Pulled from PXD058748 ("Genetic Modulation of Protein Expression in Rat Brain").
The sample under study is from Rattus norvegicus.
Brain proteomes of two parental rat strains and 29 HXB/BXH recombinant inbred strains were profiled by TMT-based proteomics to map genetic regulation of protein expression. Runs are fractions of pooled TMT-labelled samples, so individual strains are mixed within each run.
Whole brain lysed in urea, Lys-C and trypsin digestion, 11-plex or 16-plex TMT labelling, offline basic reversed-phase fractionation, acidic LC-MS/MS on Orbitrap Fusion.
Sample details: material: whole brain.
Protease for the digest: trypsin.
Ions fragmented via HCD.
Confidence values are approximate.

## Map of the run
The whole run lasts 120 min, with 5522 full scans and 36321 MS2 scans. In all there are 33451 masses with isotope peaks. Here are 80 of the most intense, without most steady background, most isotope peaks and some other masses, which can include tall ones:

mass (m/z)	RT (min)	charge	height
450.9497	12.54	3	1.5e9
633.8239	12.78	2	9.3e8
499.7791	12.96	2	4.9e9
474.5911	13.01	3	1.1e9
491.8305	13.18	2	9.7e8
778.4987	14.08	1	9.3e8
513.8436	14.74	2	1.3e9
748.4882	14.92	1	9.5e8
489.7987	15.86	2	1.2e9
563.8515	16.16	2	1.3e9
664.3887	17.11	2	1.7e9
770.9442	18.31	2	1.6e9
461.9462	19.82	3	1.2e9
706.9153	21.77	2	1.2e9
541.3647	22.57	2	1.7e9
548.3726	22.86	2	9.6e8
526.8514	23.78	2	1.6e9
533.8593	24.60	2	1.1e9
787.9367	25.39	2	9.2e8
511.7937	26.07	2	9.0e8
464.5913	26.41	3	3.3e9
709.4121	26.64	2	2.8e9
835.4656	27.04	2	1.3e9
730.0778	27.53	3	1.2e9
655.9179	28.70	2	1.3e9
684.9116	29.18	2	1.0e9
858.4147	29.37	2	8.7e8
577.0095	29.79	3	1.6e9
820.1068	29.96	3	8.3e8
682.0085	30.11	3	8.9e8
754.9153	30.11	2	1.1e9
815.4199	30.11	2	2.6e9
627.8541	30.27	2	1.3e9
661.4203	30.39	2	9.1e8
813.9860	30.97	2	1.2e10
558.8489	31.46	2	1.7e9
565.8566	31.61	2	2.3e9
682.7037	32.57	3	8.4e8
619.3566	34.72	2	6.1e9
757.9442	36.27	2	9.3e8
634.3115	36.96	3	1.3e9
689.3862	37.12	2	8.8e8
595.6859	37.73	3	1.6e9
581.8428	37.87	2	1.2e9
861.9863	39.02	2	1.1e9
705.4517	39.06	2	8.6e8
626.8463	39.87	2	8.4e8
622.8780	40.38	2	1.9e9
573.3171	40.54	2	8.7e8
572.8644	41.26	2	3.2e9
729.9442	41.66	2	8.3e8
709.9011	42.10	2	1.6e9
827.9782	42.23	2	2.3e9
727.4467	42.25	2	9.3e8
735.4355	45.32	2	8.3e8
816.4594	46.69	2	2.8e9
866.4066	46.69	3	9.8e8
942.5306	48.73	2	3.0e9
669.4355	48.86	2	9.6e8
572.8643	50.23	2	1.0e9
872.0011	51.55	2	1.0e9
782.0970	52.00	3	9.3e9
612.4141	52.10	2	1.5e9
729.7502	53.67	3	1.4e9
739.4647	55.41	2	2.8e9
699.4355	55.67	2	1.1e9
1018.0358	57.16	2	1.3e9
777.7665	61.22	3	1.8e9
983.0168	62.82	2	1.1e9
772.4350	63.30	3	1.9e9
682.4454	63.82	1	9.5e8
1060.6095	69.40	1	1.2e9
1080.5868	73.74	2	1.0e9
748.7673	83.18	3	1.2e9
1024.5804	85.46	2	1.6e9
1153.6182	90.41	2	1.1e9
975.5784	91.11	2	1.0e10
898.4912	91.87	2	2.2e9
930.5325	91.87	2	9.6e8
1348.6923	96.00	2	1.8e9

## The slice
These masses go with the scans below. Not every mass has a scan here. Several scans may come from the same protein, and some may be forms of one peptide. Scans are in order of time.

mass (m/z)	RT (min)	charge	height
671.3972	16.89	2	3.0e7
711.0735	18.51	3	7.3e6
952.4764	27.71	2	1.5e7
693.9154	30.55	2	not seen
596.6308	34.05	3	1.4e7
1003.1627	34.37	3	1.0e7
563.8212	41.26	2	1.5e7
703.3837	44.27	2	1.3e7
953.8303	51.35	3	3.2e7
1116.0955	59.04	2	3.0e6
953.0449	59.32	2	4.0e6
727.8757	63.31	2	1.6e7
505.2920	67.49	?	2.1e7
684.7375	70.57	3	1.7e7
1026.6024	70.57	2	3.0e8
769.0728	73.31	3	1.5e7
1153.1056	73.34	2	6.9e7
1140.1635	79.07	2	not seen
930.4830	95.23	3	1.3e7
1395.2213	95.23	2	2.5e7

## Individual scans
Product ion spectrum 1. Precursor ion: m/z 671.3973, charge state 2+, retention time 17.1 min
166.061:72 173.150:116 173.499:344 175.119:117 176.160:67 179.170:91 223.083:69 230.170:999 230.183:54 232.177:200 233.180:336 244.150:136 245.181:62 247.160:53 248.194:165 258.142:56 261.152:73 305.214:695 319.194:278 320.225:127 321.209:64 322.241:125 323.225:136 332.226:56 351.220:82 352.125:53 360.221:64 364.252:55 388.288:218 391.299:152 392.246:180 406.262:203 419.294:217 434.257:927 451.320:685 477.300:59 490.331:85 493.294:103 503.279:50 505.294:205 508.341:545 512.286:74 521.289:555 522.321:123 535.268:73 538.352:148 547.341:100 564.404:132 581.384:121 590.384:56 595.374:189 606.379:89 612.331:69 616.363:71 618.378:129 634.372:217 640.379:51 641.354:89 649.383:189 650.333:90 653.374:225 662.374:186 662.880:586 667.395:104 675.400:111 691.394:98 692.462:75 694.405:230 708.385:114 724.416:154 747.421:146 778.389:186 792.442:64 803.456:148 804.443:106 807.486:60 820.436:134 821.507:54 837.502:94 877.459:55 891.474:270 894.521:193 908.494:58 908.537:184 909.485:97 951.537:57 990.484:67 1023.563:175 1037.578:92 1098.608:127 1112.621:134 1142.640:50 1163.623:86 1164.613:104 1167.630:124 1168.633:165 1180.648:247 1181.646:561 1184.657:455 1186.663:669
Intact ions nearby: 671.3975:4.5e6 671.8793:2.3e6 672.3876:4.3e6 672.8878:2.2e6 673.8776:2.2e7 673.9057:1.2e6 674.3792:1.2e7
Possible peptides:
- [+304.2071]-EAIEGSK[+304.2071] 99%
Protein: Laminin subunit alpha 2 (Lama2, A0A8I5ZPP7)
Interpreted peaks: b1 434.26, cleaved tag 305.21, y1 451.32, precursor-17^2 662.88, b6 891.47, b2 505.29, a1 406.26, y3 595.37, y6 908.54, y4 724.42, y2 538.35, b4 747.42, b3 618.38, b5 804.44, y5 837.50, a2 477.30, a3 590.38

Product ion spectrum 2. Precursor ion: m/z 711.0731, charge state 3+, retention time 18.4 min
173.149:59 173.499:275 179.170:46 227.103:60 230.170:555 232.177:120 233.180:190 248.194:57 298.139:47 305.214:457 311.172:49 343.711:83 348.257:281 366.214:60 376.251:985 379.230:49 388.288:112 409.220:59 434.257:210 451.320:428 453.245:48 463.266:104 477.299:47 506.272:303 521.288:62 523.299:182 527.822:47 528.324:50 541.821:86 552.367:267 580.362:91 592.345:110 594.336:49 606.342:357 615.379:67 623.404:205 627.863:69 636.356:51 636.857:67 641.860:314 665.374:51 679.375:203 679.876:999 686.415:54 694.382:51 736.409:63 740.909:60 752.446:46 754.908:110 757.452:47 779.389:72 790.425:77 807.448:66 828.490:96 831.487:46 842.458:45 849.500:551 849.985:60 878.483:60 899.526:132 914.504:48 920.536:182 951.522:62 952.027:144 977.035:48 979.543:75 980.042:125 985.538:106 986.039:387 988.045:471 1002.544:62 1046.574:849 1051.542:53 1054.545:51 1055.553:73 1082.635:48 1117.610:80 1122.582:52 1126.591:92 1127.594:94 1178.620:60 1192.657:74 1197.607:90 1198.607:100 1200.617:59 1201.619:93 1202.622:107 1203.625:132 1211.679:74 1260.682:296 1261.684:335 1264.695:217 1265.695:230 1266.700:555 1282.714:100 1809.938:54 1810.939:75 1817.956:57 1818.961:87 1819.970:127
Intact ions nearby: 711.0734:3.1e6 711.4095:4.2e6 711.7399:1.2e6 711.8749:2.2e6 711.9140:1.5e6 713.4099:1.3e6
Possible peptides:
- [+304.2071]-ESK[+304.2071]EEAPEATK[+304.2071] 99%
Protein: Microtubule-associated protein 1B (Map1b, P15205)
Interpreted peaks: y5 849.50, cleaved tag 305.21, y1 451.32, b5^2 606.34, b6^2 641.86, y2 552.37, b6-17 1265.70, b6-18 1264.70, b1 434.26, y3 623.40, y6 920.54, b8^2 754.91, b6 1282.71, b4^2 541.82, b9^2 790.43, b5 1211.68, b2 521.29, y8 1178.62, b4 1082.64, internal EAP 298.14, b3^2 477.30, y5-18 831.49, y4 752.45

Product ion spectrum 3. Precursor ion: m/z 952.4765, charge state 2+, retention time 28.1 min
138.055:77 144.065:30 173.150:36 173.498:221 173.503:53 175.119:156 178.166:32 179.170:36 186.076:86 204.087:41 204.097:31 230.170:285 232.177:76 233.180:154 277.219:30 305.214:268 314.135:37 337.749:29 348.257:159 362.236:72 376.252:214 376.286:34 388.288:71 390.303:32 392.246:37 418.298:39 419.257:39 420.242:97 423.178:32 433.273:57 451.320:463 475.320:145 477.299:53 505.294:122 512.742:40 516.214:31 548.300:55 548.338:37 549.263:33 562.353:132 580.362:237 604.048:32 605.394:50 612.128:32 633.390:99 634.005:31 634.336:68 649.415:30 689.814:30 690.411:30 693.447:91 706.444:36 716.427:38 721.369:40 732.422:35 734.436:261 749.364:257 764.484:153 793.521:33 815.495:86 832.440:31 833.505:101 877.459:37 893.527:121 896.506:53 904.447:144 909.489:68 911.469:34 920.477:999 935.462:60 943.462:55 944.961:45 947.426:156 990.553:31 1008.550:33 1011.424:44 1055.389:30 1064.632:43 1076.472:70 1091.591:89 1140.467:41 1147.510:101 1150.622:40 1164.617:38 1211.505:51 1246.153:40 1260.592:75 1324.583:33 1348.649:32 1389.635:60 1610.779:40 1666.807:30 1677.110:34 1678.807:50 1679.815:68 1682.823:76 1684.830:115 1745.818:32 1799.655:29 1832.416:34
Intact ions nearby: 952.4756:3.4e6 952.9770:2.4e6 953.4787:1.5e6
Possible peptides:
- [+304.2071]-AEEDM[+15.9949]DEALEK[+304.2071] 99%
Protein: Microtubule-associated protein 1B (Map1b, P15205)
Interpreted peaks: precursor-64^2 920.48, y1 451.32, cleaved tag 305.21, b4 749.36, y2 580.36, b1 376.25, a1 348.26, b6-64 947.43, y4 764.48, y2-18 562.35, b2 505.29, y5 893.53, b8-64 1147.51, y3 693.45, y7-64 1091.59, b9-64 1260.59, b7-64 1076.47, b3 634.34, b10-64 1389.64, precursor-18^2 943.46, a2 477.30, b8 1211.51, b6 1011.42, b7 1140.47, a4 721.37, b9 1324.58, y6 1008.55

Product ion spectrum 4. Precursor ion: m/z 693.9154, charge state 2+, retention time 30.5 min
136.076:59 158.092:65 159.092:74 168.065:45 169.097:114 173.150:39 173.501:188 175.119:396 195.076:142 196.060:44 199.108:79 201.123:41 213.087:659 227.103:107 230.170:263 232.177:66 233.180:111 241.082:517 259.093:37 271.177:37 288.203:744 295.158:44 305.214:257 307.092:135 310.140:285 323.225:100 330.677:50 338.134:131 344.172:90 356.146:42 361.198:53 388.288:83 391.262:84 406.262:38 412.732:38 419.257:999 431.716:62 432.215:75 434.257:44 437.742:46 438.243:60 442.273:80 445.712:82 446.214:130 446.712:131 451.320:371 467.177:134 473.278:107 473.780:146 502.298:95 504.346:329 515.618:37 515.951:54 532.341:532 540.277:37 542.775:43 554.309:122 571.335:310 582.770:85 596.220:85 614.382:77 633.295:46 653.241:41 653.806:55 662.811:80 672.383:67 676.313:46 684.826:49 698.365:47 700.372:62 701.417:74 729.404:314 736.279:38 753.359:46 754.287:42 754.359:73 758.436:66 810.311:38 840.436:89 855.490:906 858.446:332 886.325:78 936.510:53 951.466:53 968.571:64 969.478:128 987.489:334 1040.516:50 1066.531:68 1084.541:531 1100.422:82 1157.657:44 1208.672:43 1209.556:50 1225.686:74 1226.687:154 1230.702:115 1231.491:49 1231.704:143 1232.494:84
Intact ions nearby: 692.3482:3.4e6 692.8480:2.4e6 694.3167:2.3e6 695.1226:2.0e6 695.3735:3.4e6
Possible peptides:
- [+304.2071]-NIPGSYK[+304.2071] 99%
Protein: Adhesion G protein-coupled receptor E5 (Adgre5, A0ABK0LY89)
Interpreted peaks: b1 419.26, y5 855.49, b2 532.34, y1 451.32, a2 504.35, cleaved tag 305.21, a1 391.26, y2 614.38, y3 701.42, y4 758.44, y6 968.57, imm Y 136.08, b6 936.51

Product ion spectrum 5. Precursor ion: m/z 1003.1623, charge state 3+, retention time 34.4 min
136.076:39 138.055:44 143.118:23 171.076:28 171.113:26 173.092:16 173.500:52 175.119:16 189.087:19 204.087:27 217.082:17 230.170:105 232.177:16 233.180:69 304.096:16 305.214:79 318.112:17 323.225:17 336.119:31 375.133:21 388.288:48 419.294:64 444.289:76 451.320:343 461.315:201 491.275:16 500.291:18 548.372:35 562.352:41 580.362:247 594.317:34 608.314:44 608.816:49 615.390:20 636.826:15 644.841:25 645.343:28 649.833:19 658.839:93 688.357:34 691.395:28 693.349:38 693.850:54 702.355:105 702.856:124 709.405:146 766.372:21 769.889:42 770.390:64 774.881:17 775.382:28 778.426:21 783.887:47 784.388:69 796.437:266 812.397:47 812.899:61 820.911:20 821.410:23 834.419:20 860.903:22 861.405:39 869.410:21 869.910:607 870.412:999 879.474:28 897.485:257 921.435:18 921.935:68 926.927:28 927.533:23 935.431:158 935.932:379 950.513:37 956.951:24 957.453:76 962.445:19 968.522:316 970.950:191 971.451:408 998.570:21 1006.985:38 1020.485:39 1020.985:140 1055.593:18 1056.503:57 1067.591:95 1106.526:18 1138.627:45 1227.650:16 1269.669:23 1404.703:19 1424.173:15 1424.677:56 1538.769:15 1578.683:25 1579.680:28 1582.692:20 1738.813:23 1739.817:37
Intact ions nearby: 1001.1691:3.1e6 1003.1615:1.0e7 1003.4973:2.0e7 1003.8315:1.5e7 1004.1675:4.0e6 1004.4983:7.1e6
Possible peptides:
- [+304.2071]-RPGPSQAGC[+57.0215]TSYGDMAVATSEEK[+304.2071] 99%
Protein: Rho GTPase activating protein 32 (Arhgap32, A0ABK0LN08)
Interpreted peaks: b14^2+i 870.41, b14^2 869.91, b16^2+i 971.45, y1 451.32, y6 968.52, y4 796.44, y5 897.49, y2 580.36, b1 461.32, b16^2 970.95, b15^2 935.43, y3 709.41, b11^2+i 702.86, b11^2 702.36, y7 1067.59, b10^2 658.84, cleaved tag 305.21, b12^2+i 784.39, b13^2+i 812.90, y11-17 1424.68, b11-18^2+i 693.85, b9^2+i 608.82, b12^2 783.89, b13^2 812.40, y8 1138.63, b9^2 608.31, y2-18 562.35, imm Y 136.08, b14-17^2 861.41, b17^2 1020.49, b11-18^2 693.35, y6-18 950.51, b14+i 1739.82, internal YGD 336.12, internal TS-18 171.08, y3-18 691.40, y5-18 879.47, b12-18^2+i 775.38, internal AV 171.11, y9 1269.67, internal AV-28 143.12, b14 1738.81, b6 927.53, b14-18^2 860.90, internal GDMA 375.13, b7 998.57, y4-18 778.43, b3 615.39, b10-18^2 649.83, internal TS 189.09, b19^2 1106.53, b8 1055.59, b12-18^2 774.88, internal SE 217.08, internal DMA 318.11, internal AT 173.09, internal GDM 304.10, b7-17^2 491.28

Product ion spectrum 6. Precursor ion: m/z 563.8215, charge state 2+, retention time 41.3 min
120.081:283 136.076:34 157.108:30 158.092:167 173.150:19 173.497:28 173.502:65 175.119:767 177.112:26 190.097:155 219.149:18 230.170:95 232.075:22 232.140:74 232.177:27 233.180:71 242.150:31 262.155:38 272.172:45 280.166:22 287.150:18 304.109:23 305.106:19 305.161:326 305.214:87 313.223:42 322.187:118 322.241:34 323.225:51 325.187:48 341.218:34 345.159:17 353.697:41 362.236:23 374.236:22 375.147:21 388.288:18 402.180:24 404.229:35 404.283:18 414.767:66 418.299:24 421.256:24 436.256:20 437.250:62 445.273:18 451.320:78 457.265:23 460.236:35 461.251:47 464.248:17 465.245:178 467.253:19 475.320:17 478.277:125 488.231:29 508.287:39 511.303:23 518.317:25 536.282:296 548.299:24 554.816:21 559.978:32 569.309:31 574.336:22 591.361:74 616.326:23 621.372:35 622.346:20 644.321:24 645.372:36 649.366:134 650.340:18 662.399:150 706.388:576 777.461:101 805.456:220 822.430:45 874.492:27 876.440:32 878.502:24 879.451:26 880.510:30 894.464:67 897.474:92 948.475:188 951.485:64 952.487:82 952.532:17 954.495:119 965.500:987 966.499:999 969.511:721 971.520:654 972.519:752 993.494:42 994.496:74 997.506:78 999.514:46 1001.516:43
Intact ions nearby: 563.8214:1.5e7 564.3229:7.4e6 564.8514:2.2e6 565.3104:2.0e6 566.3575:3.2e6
Possible peptides:
- [+304.2071]-C[+57.0215]ALGVFR 99%
Protein: 26S proteasome non-ATPase regulatory subunit 2 (Psmd2, Q4FZT9)
Interpreted peaks: y1 175.12, b4 706.39, y2-17 305.16, b2 536.28, imm F 120.08, b5 805.46, b1 465.25, y1-17 158.09, y6 662.40, b3 649.37, y4 478.28, y2 322.19, a5 777.46, cleaved tag 305.21, y5 591.36, a1 437.25, y4-17 461.25, a2 508.29, y6-17 645.37, a3 621.37, y3-17 404.23, internal ALGV 341.22, internal ALG 242.15, y1-18 157.11, y3 421.26, y5-17 574.34, precursor-18^2 554.82, b6 952.53

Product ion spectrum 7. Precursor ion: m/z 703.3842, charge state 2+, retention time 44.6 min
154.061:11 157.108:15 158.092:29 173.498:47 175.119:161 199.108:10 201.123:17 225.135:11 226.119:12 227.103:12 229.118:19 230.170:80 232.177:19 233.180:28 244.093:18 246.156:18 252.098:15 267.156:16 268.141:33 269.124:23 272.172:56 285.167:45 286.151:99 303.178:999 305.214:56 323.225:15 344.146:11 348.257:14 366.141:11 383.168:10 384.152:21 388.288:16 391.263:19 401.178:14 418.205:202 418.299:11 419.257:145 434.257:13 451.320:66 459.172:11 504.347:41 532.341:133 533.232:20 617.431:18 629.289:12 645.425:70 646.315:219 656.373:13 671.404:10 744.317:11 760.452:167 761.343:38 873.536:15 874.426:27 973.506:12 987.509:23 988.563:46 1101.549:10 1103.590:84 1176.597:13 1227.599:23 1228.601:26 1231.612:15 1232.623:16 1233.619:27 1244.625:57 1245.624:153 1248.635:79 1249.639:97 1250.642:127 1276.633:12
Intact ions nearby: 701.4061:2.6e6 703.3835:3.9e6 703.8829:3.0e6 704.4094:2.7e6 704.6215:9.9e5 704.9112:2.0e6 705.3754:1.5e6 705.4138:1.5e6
Possible peptides:
- [+304.2071]-NLIDLDDQR 99%
Protein: Osmosensitive cation channel TMEM63C (Tmem63c, D3ZNF5)
Interpreted peaks: y2 303.18, y5 646.32, y3 418.21, b4 760.45, y1 175.12, b1 419.26, b2 532.34, y2-17 286.15, b7 1103.59, b3 645.43, cleaved tag 305.21, b6 988.56, y2-18 285.17, a2 504.35, y6 761.34, y1-17 158.09, y7 874.43, y8 987.51, y4 533.23, internal ID 229.12, a1 391.26, internal DQ 244.09, a3 617.43, internal ID-28 201.12, y1-18 157.11, b5 873.54, y3-17 401.18, y5-17 629.29, internal DLD 344.15, y6-17 744.32, internal DLDD 459.17

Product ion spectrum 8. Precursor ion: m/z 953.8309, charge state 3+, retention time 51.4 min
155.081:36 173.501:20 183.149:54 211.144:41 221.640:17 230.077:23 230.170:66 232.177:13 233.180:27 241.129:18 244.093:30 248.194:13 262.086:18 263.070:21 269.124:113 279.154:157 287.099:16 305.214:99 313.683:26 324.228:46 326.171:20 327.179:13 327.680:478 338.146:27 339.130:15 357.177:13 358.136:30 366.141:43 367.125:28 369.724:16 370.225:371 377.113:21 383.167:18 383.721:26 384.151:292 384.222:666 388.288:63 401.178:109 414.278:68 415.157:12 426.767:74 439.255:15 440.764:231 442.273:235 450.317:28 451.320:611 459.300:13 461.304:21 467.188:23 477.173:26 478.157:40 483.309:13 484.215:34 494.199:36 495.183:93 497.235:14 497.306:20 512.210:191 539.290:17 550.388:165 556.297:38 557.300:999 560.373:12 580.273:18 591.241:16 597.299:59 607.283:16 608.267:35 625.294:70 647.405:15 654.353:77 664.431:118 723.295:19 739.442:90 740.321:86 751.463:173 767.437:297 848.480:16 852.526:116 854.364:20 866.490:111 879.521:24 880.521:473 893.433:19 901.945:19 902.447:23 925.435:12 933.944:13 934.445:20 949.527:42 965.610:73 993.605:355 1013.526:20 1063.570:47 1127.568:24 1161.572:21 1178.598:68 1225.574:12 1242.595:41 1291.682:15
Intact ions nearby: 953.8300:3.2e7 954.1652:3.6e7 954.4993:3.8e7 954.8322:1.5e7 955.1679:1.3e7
Possible peptides:
- [+304.2071]-HDPLLIPGNDQIDNM[+15.9949]DSNVK[+304.2071] 99%
Protein: Calcium-activated potassium channel subunit alpha-1 (Kcnma1, Q62976)
Interpreted peaks: b2 557.30, b4^2 384.22, y1 451.32, b3^2 327.68, b5 880.52, b6 993.61, b4 767.44, internal PGND 384.15, b1 442.27, b5^2 440.76, internal PGNDQ 512.21, y4 751.46, y2 550.39, b2^2 279.15, y3 664.43, a5 852.53, internal PGN 269.12, y5 866.49, cleaved tag 305.21, a4 739.44, b3 654.35, a6 965.61, internal PGNDQI 625.29, a1 414.28, y8-64 1178.60, internal PL-28 183.15, y7-64 1063.57, internal PLL 324.23, y6-64 949.53, y8 1242.60, internal PL 211.14, internal PG 155.08, internal DQ 244.09, internal NDQ 358.14, y7 1127.57, y14-64^2+i 902.45, internal ND 230.08, internal DNM[+15.9949] 377.11, internal M[+15.9949]D 263.07, y14^2+i 934.45, y6 1013.53, internal DPL 326.17, b6^2 497.31, y14-64^2 901.95, internal NM[+15.9949] 262.09, b1^2 221.64, b2-18 539.29, internal GND 287.10, y5-18 848.48, y3-17 647.41, y9-64 1291.68, internal DPLL 439.26, y14^2 933.94, internal DQI 357.18, y8-17 1225.57, internal GNDQ 415.16, y14-17^2 925.44

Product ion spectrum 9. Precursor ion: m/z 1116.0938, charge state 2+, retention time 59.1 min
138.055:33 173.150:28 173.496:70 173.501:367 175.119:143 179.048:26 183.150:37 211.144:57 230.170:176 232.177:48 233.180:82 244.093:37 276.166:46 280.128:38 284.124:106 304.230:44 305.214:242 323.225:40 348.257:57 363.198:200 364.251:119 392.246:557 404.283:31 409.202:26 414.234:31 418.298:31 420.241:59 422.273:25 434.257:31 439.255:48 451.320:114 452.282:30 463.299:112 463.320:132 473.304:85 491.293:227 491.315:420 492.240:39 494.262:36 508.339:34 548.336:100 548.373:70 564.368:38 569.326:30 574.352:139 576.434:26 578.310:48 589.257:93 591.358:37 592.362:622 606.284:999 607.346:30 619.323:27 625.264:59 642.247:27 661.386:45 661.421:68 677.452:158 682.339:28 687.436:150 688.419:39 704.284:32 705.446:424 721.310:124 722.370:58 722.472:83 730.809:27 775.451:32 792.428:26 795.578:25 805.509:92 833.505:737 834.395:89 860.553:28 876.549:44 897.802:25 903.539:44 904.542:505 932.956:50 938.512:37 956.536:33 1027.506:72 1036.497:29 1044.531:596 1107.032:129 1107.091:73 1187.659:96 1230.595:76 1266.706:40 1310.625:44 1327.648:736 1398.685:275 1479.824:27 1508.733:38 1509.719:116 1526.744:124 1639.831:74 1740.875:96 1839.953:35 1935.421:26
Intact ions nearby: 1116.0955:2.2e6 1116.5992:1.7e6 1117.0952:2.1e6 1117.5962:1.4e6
Possible peptides:
- [+304.2071]-SVTIQAPGEPLLDNESTR 99%
Protein: Vang-like protein 2 (Vangl2, P84889)
Interpreted peaks: y5 606.28, b5 833.51, y12 1327.65, b3 592.36, y9 1044.53, b1 392.25, b6 904.54, b4 705.45, b2 491.32, y13 1398.69, cleaved tag 305.21, y3 363.20, a4 677.45, b4-18 687.44, y1 175.12, b3-18 574.35, a2 463.32, y6 721.31, y14 1526.74, a1 364.25, y14-17 1509.72, internal PGE 284.12, y16 1740.88, b9 1187.66, y5-17 589.26, a5 805.51, y7 834.40, b2-18 473.30, y11 1230.60, y15 1639.83, precursor-18^2 1107.09, y9-17 1027.51, internal PL 211.14, internal PLLD 439.26, y2 276.17, y12-17 1310.63, a6 876.55, b10-18 1266.71, y4 492.24, a3 564.37, y14-18 1508.73, internal PL-28 183.15, internal NE 244.09, internal PGEPL 494.26, y17 1839.95, y6-17 704.28, internal TIQA 414.23, internal PGEPLL 607.35, internal PLLDNE 682.34

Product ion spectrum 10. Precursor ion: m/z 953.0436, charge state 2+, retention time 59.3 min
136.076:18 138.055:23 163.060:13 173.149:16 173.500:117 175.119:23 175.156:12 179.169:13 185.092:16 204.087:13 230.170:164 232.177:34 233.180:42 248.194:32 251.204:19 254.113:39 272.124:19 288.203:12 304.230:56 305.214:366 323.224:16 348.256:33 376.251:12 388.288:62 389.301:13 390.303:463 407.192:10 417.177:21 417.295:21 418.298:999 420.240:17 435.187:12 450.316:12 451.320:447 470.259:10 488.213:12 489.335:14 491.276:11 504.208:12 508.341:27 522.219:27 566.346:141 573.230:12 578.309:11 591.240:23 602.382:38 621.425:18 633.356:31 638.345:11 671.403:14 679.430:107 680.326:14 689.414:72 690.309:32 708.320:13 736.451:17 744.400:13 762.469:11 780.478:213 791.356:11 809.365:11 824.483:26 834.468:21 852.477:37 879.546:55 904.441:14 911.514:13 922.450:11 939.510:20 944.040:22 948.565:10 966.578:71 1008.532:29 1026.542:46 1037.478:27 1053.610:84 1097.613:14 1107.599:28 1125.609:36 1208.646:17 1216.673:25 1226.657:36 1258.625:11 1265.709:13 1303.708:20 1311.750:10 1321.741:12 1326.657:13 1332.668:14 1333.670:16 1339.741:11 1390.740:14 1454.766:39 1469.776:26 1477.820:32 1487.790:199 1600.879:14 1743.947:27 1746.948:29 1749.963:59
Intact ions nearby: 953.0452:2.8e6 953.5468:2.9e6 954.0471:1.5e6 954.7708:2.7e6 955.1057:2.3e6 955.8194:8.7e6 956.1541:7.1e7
Possible peptides:
- [+304.2071]-LPSSYSSVTLDK[+304.2071] 99%
Protein: Rho GTPase activating protein 32 (Arhgap32, A0ABK0LN08)
Interpreted peaks: b1 418.30, a1 390.30, y1 451.32, cleaved tag 305.21, y4 780.48, y11 1487.79, y2 566.35, y3 679.43, y7 1053.61, b4 689.41, y6 966.58, y5 879.55, b7 1026.54, b11 1454.77, internal PSS-18 254.11, b3 602.38, b5 852.48, b9 1226.66, b8 1125.61, b7-18 1008.53, b8-18 1107.60, internal PSSYS 522.22, a5 824.48, y11-18 1469.78, y8 1216.67, precursor-18^2 944.04, b5-18 834.47, b6 939.51, y9 1303.71, internal PSS 272.12, imm Y 136.08, b9-18 1208.65, internal PS 185.09, b4-18 671.40, a8 1097.61, y10 1390.74, a6 911.51, y11^2 744.40, b10-18 1321.74, internal PSSY 435.19, b10 1339.74, y4-18 762.47, a10 1311.75, y6-18 948.57

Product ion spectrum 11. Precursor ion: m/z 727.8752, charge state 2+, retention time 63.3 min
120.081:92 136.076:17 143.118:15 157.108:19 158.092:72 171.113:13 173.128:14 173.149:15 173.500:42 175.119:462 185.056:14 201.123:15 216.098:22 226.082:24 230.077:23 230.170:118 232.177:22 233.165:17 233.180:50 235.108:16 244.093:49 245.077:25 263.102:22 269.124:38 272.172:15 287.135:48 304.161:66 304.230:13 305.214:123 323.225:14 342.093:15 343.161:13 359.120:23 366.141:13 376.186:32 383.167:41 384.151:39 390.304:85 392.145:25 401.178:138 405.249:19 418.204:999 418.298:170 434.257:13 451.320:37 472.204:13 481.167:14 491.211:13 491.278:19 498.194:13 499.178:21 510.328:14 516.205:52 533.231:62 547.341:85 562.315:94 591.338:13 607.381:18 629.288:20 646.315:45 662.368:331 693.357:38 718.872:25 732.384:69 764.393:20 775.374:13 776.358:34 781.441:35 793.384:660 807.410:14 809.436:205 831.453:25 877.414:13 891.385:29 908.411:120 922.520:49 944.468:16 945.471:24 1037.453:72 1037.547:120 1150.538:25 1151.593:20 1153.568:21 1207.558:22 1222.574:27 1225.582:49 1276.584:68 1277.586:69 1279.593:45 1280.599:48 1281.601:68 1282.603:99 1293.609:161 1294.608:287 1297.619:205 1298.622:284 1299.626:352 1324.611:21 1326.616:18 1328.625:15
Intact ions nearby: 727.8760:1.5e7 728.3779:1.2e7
Possible peptides:
- [+304.2071]-LEDFLDNER 99%
Protein: Serine/threonine-protein kinase N1 (Pkn1, Q63433)
Interpreted peaks: y3 418.20, y6 793.38, y1 175.12, b3 662.37, b4 809.44, b1 418.30, y3-17 401.18, cleaved tag 305.21, b6 1037.55, y7 908.41, imm F 120.08, b2 547.34, a1 390.30, y1-17 158.09, y8 1037.45, y2 304.16, y4 533.23, y4-17 516.21, internal NE 244.09, b5 922.52, y2-17 287.14, y5 646.32, a4 781.44, y6-17 776.36, internal DFL 376.19, y7-17 891.39, internal EDF 392.15, precursor-18^2 718.87, internal ED 245.08, internal NE-18 226.08, internal DN 230.08, internal DNE 359.12, internal NE-28 216.10, internal DF 263.10, b7 1151.59, y5-17 629.29, y1-18 157.11, internal DF-28 235.11, internal LDNE 472.20, y6-18 775.37, internal DFLD 491.21, internal LDN 343.16

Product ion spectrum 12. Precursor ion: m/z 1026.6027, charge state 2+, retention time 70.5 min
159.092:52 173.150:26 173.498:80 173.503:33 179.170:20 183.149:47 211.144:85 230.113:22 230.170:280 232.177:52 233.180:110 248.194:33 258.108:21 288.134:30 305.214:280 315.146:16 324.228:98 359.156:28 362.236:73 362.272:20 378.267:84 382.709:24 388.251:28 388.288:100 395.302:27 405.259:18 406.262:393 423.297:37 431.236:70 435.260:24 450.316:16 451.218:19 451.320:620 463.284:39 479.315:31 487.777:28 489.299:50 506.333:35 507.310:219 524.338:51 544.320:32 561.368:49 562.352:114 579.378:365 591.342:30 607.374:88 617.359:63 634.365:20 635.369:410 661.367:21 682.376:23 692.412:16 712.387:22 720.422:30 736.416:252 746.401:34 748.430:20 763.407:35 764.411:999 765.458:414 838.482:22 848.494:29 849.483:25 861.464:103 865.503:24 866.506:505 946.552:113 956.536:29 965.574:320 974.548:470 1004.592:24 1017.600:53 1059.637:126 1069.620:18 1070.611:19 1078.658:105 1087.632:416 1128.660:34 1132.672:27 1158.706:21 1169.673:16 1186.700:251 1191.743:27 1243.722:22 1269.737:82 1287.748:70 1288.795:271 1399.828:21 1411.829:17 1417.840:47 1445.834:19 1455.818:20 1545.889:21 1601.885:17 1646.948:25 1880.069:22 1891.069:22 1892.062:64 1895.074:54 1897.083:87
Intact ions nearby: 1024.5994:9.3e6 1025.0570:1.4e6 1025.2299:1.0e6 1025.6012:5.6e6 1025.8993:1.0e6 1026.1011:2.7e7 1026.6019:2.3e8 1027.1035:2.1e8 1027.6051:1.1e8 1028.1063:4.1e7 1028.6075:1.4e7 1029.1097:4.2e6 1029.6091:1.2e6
Possible peptides:
- [+304.2071]-TTQEPLIVTWQK[+304.2071] 99%
Protein: OX-2 membrane glycoprotein (Cd200, P04218)
Interpreted peaks: b4 764.41, y1 451.32, y4 866.51, b6 974.55, b7 1087.63, y3 765.46, b3 635.37, b1 406.26, y2 579.38, y5 965.57, cleaved tag 305.21, y8 1288.80, a4 736.42, b8 1186.70, b2 507.31, a7 1059.64, y2-17 562.35, a6 946.55, y6 1078.66, b5 861.46, internal PLI 324.23, a3 607.37, internal PL 211.14, a1 378.27, b9-18 1269.74, b9 1287.75, b3-18 617.36, precursor-18^2 1017.60, imm W 159.09, b2-18 489.30, y2-18 561.37, y9 1417.84, internal PL-28 183.15, internal PLIV 423.30, b4-18 746.40, a2 479.32, internal TW 288.13, y4-18 848.49, b6-18 956.54, internal TQE 359.16, y7 1191.74, y11 1646.95, y4-17 849.48, internal TQ 230.11, y10 1545.89, internal QE 258.11, y9-18 1399.83, a8 1158.71, y3-17 748.43, b10-18 1455.82, b7-17 1070.61, b7-18 1069.62, b11 1601.89, internal WQ 315.15, b8-17 1169.67

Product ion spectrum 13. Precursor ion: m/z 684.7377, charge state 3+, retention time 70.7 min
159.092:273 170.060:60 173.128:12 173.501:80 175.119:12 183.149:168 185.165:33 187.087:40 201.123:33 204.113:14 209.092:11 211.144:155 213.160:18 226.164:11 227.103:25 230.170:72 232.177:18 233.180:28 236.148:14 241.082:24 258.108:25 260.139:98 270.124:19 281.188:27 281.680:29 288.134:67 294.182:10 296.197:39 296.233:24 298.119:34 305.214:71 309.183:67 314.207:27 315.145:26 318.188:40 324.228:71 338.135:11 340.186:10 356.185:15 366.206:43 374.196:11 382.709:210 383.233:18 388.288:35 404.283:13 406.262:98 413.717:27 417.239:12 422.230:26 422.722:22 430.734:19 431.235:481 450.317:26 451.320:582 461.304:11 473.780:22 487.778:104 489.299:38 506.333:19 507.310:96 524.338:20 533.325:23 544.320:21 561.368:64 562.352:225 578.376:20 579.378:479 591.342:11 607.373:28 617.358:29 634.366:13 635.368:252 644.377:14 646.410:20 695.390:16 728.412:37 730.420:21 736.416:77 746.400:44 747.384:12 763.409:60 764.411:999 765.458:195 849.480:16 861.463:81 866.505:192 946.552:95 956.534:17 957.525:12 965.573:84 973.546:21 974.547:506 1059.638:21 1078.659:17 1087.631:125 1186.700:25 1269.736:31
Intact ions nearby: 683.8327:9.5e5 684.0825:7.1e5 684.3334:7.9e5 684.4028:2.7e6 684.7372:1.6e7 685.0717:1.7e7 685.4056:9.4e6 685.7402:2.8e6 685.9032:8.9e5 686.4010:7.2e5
Same neutral mass as scan 12, in a different charge state and at about the same time. Recurring here: scan 12's b7, b8, y1, y2, y3, y4, y5 and y6.
Possible peptides:
- [+304.2071]-TTQEPLIVTWQK[+304.2071] 99%
Protein: OX-2 membrane glycoprotein (Cd200, P04218)
Interpreted peaks: b4 764.41, y1 451.32, b6 974.55, y2 579.38, imm W 159.09, b3 635.37, y2-17 562.35, y3 765.46, y4 866.51, internal PL-28 183.15, internal PL 211.14, b7 1087.63, internal TW-28 260.14, b1 406.26, b2 507.31, a6 946.55, y5 965.57, b5 861.46, a4 736.42, internal PLI 324.23, cleaved tag 305.21, internal TW 288.13, y2-18 561.37, b4-18 746.40, internal IVT-18 296.20, b2-18 489.30, internal VT 201.12, internal IV-28 185.17, b9-18 1269.74, b3-18 617.36, y2-17^2 281.68, a3 607.37, internal IVT 314.21, internal WQ 315.15, internal EP 227.10, internal QE 258.11, b8 1186.70, a7 1059.64, internal TW-18 270.12, internal IV 213.16, y3^2 383.23, y6 1078.66, b6-18 956.53, y4-17 849.48, b6-17 957.53, b4-17 747.38, internal VT-28 173.13, y1^2 226.16, internal EP-18 209.09, internal EPL 340.19

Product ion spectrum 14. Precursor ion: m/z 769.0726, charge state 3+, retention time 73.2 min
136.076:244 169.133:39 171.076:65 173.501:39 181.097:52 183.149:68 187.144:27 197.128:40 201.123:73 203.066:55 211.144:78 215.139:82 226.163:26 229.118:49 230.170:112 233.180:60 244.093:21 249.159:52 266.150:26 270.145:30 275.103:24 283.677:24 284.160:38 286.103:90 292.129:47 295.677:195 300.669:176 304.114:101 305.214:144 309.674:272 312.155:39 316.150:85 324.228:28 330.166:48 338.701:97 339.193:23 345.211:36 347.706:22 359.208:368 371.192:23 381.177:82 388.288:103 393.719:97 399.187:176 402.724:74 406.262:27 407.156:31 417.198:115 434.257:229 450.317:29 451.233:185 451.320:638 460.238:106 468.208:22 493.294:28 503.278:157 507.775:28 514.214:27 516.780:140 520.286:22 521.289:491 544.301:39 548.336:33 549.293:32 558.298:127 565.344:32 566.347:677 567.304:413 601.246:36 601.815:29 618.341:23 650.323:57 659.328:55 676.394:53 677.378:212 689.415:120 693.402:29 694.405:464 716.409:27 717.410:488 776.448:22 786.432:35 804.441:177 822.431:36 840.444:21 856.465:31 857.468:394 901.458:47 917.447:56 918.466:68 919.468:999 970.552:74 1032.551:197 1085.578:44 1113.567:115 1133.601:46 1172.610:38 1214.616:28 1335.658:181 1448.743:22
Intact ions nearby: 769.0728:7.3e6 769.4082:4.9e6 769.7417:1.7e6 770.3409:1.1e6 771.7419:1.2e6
Possible peptides:
- [+304.2071]-ESPVSDLTSDLYQDK[+304.2071] 99%
Protein: Microtubule-associated protein 1B (Map1b, P15205)
Interpreted peaks: b6 919.47, y2 566.35, y1 451.32, b2 521.29, b4 717.41, y3 694.41, y4 857.47, imm Y 136.08, b1 434.26, y3-17 677.38, b7 1032.55, b10 1335.66, b5 804.44, internal PVSD 399.19, b2-18 503.28, cleaved tag 305.21, a4 689.42, internal SDLT 417.20, internal TSD 304.11, y3-18^2 338.70, internal TSD-18 286.10, internal SDL 316.15, internal LT 215.14, y5 970.55, internal DL-28 201.12, internal SD 203.07, y3-18 676.39, internal DL 229.12, internal DLT 330.17, b6-18 901.46, internal YQ 292.13, b8 1133.60, y6 1085.58, internal PV 197.13, internal PV-28 169.13, internal DLT-18 312.16, internal SPV 284.16, y7 1172.61, b5-18 786.43, y2-18 548.34, internal YQD 407.16, a2 493.29, internal LT-28 187.14, a1 406.26, internal SPV-18 266.15, y1^2 226.16, y2^2 283.68, internal SPVS 371.19, y3-17^2 339.19, b3 618.34, b11 1448.74, a5 776.45, y3^2 347.71, internal QD 244.09, y4-17 840.44

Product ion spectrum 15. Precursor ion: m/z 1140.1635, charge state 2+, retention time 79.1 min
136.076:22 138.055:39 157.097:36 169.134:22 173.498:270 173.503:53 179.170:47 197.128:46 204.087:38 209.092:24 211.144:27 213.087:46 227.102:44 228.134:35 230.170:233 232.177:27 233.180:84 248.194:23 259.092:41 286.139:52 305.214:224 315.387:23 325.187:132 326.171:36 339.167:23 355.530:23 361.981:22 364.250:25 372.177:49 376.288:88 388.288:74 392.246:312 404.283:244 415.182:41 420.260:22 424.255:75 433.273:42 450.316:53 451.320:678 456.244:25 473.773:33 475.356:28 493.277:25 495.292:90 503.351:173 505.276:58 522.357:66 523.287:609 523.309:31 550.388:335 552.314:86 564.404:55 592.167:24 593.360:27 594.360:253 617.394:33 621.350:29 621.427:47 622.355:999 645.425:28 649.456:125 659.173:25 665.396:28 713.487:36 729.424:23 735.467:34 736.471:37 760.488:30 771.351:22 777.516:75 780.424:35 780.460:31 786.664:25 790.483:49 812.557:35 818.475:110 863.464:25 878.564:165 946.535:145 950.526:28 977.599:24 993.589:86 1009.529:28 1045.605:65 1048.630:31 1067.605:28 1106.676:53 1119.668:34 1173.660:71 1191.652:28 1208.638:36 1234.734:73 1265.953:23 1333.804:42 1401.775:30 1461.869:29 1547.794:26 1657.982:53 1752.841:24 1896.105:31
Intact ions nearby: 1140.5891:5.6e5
Possible peptides:
- [+304.2071]-SMVPVQVQLDTQVVK[+304.2071] 99%
Protein: Regulator of chromosome condensation 1 (Rcc1, A0A8I5ZU07)
Interpreted peaks: b3 622.36, y1 451.32, b2 523.29, y2 550.39, b1 392.25, a3 594.36, cleaved tag 305.21, y5 878.56, b6 946.54, internal PVQ 325.19, y3 649.46, b5 818.48, a2 495.29, y6 993.59, internal PVQVQ 552.31, y4 777.52, internal VPVQ 424.26, y8 1234.73, b8 1173.66, b7 1045.61, b2-18 505.28, y7 1106.68, y12 1657.98, a5 790.48, internal VP 197.13, y9 1333.80, internal VQ 228.13, y4-17 760.49, b10 1401.78, y10 1461.87, internal PVQVQL 665.40, a1 364.25, internal VQLD 456.24, internal VP-28 169.13

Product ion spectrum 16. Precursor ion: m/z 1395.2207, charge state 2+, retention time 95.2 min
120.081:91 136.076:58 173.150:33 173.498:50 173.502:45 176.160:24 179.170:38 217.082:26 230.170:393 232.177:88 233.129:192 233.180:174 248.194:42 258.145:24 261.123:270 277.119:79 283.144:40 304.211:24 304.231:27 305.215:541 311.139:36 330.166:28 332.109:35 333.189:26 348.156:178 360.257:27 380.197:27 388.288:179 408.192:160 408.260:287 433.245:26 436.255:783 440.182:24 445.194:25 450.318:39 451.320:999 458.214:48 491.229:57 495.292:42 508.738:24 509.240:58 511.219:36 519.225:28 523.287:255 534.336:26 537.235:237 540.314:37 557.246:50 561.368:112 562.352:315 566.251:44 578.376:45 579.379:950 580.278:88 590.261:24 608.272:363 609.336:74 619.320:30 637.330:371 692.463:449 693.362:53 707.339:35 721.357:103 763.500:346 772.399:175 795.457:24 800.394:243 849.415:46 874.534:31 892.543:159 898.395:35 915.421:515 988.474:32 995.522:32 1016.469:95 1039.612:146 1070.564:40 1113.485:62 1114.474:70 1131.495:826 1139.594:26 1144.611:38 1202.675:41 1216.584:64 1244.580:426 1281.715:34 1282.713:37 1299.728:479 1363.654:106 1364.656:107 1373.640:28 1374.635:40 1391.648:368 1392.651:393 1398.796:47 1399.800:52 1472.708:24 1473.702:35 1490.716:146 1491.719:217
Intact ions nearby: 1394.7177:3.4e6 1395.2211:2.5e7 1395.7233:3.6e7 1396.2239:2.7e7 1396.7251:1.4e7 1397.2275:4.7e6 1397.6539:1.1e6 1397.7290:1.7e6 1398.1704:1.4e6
Possible peptides:
- [+304.2071]-MSNYDTDLFVPYFEAIQK[+304.2071] 99%
Protein: Alanine--tRNA ligase, cytoplasmic (Aars1, P50475)
Interpreted peaks: y1 451.32, y2 579.38, b7 1131.50, b1 436.26, cleaved tag 305.22, b5 915.42, y8 1299.73, y3 692.46, b8 1244.58, b9+i 1392.65, b3 637.33, b9 1391.65, internal PYFEA 608.27, y4 763.50, y2-17 562.35, a1 408.26, internal PY 261.12, b2 523.29, b4 800.39, internal PYFE 537.24, b10+i 1491.72, internal PY-28 233.13, internal FEA 348.16, a4 772.40, internal PYF 408.19, y5 892.54, b10 1490.72, y6 1039.61, y2-18 561.37, a9+i 1364.66, a9 1363.65, internal PYFEAI 721.36, b6 1016.47, imm F 120.08, internal FE 277.12, a3 609.34, b7-17 1114.47, a8 1216.58, b7-18 1113.49, imm Y 136.08, y9+i 1399.80, y9 1398.80, a2 495.29, y7 1202.68, internal YF-28 283.14, b9-18+i 1374.64, y8-18+i 1282.71, internal YFEA 511.22, internal YF 311.14, b10-17 1473.70, b5-17 898.40, internal DTD 332.11, y8-18 1281.72, y14^2 995.52, a6 988.47, y5-18 874.53, b3-18 619.32, internal TDL 330.17, b9-18 1373.64, internal DT 217.08, internal DTDL 445.19, internal YFE 440.18, b10-18 1472.71

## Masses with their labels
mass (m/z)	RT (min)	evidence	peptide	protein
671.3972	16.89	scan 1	[+304.2071]-EAIEGSK[+304.2071]	Lama2
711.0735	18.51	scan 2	[+304.2071]-ESK[+304.2071]EEAPEATK[+304.2071]	Map1b
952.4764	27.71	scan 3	[+304.2071]-AEEDM[+15.9949]DEALEK[+304.2071]	Map1b
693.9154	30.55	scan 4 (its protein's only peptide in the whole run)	[+304.2071]-NIPGSYK[+304.2071]	Adgre5 (rests on one peptide)
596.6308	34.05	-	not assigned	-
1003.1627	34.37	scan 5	[+304.2071]-RPGPSQAGC[+57.0215]TSYGDMAVATSEEK[+304.2071]	Arhgap32
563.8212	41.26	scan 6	[+304.2071]-C[+57.0215]ALGVFR	Psmd2
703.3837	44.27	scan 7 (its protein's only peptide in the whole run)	[+304.2071]-NLIDLDDQR	Tmem63c (rests on one peptide)
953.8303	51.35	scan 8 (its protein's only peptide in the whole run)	[+304.2071]-HDPLLIPGNDQIDNM[+15.9949]DSNVK[+304.2071]	Kcnma1 (rests on one peptide)
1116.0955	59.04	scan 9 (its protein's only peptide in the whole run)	[+304.2071]-SVTIQAPGEPLLDNESTR	Vangl2 (rests on one peptide)
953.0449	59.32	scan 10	[+304.2071]-LPSSYSSVTLDK[+304.2071]	Arhgap32
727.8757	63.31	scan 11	[+304.2071]-LEDFLDNER	Pkn1
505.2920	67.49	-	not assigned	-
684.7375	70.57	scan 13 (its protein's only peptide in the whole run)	[+304.2071]-TTQEPLIVTWQK[+304.2071]	Cd200 (rests on one peptide)
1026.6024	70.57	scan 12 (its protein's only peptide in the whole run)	[+304.2071]-TTQEPLIVTWQK[+304.2071]	Cd200 (rests on one peptide)
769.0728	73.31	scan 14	[+304.2071]-ESPVSDLTSDLYQDK[+304.2071]	Map1b
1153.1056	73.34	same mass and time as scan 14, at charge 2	[+304.2071]-ESPVSDLTSDLYQDK[+304.2071]	Map1b
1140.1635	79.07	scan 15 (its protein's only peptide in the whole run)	[+304.2071]-SMVPVQVQLDTQVVK[+304.2071]	Rcc1 (rests on one peptide)
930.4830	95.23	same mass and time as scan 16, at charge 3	[+304.2071]-MSNYDTDLFVPYFEAIQK[+304.2071]	Aars1
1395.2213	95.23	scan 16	[+304.2071]-MSNYDTDLFVPYFEAIQK[+304.2071]	Aars1

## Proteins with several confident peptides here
- Scans 2, 3 and 14: 3 peptides of Microtubule-associated protein 1B (Map1b, P15205). These scans cover residues 560-570, 993-1003 and 1435-1449 of its 2461 residues.
- Scans 5 and 10: 2 peptides of Rho GTPase activating protein 32 (Arhgap32, A0ABK0LN08). These scans cover residues 1086-1120 of its 2112 residues.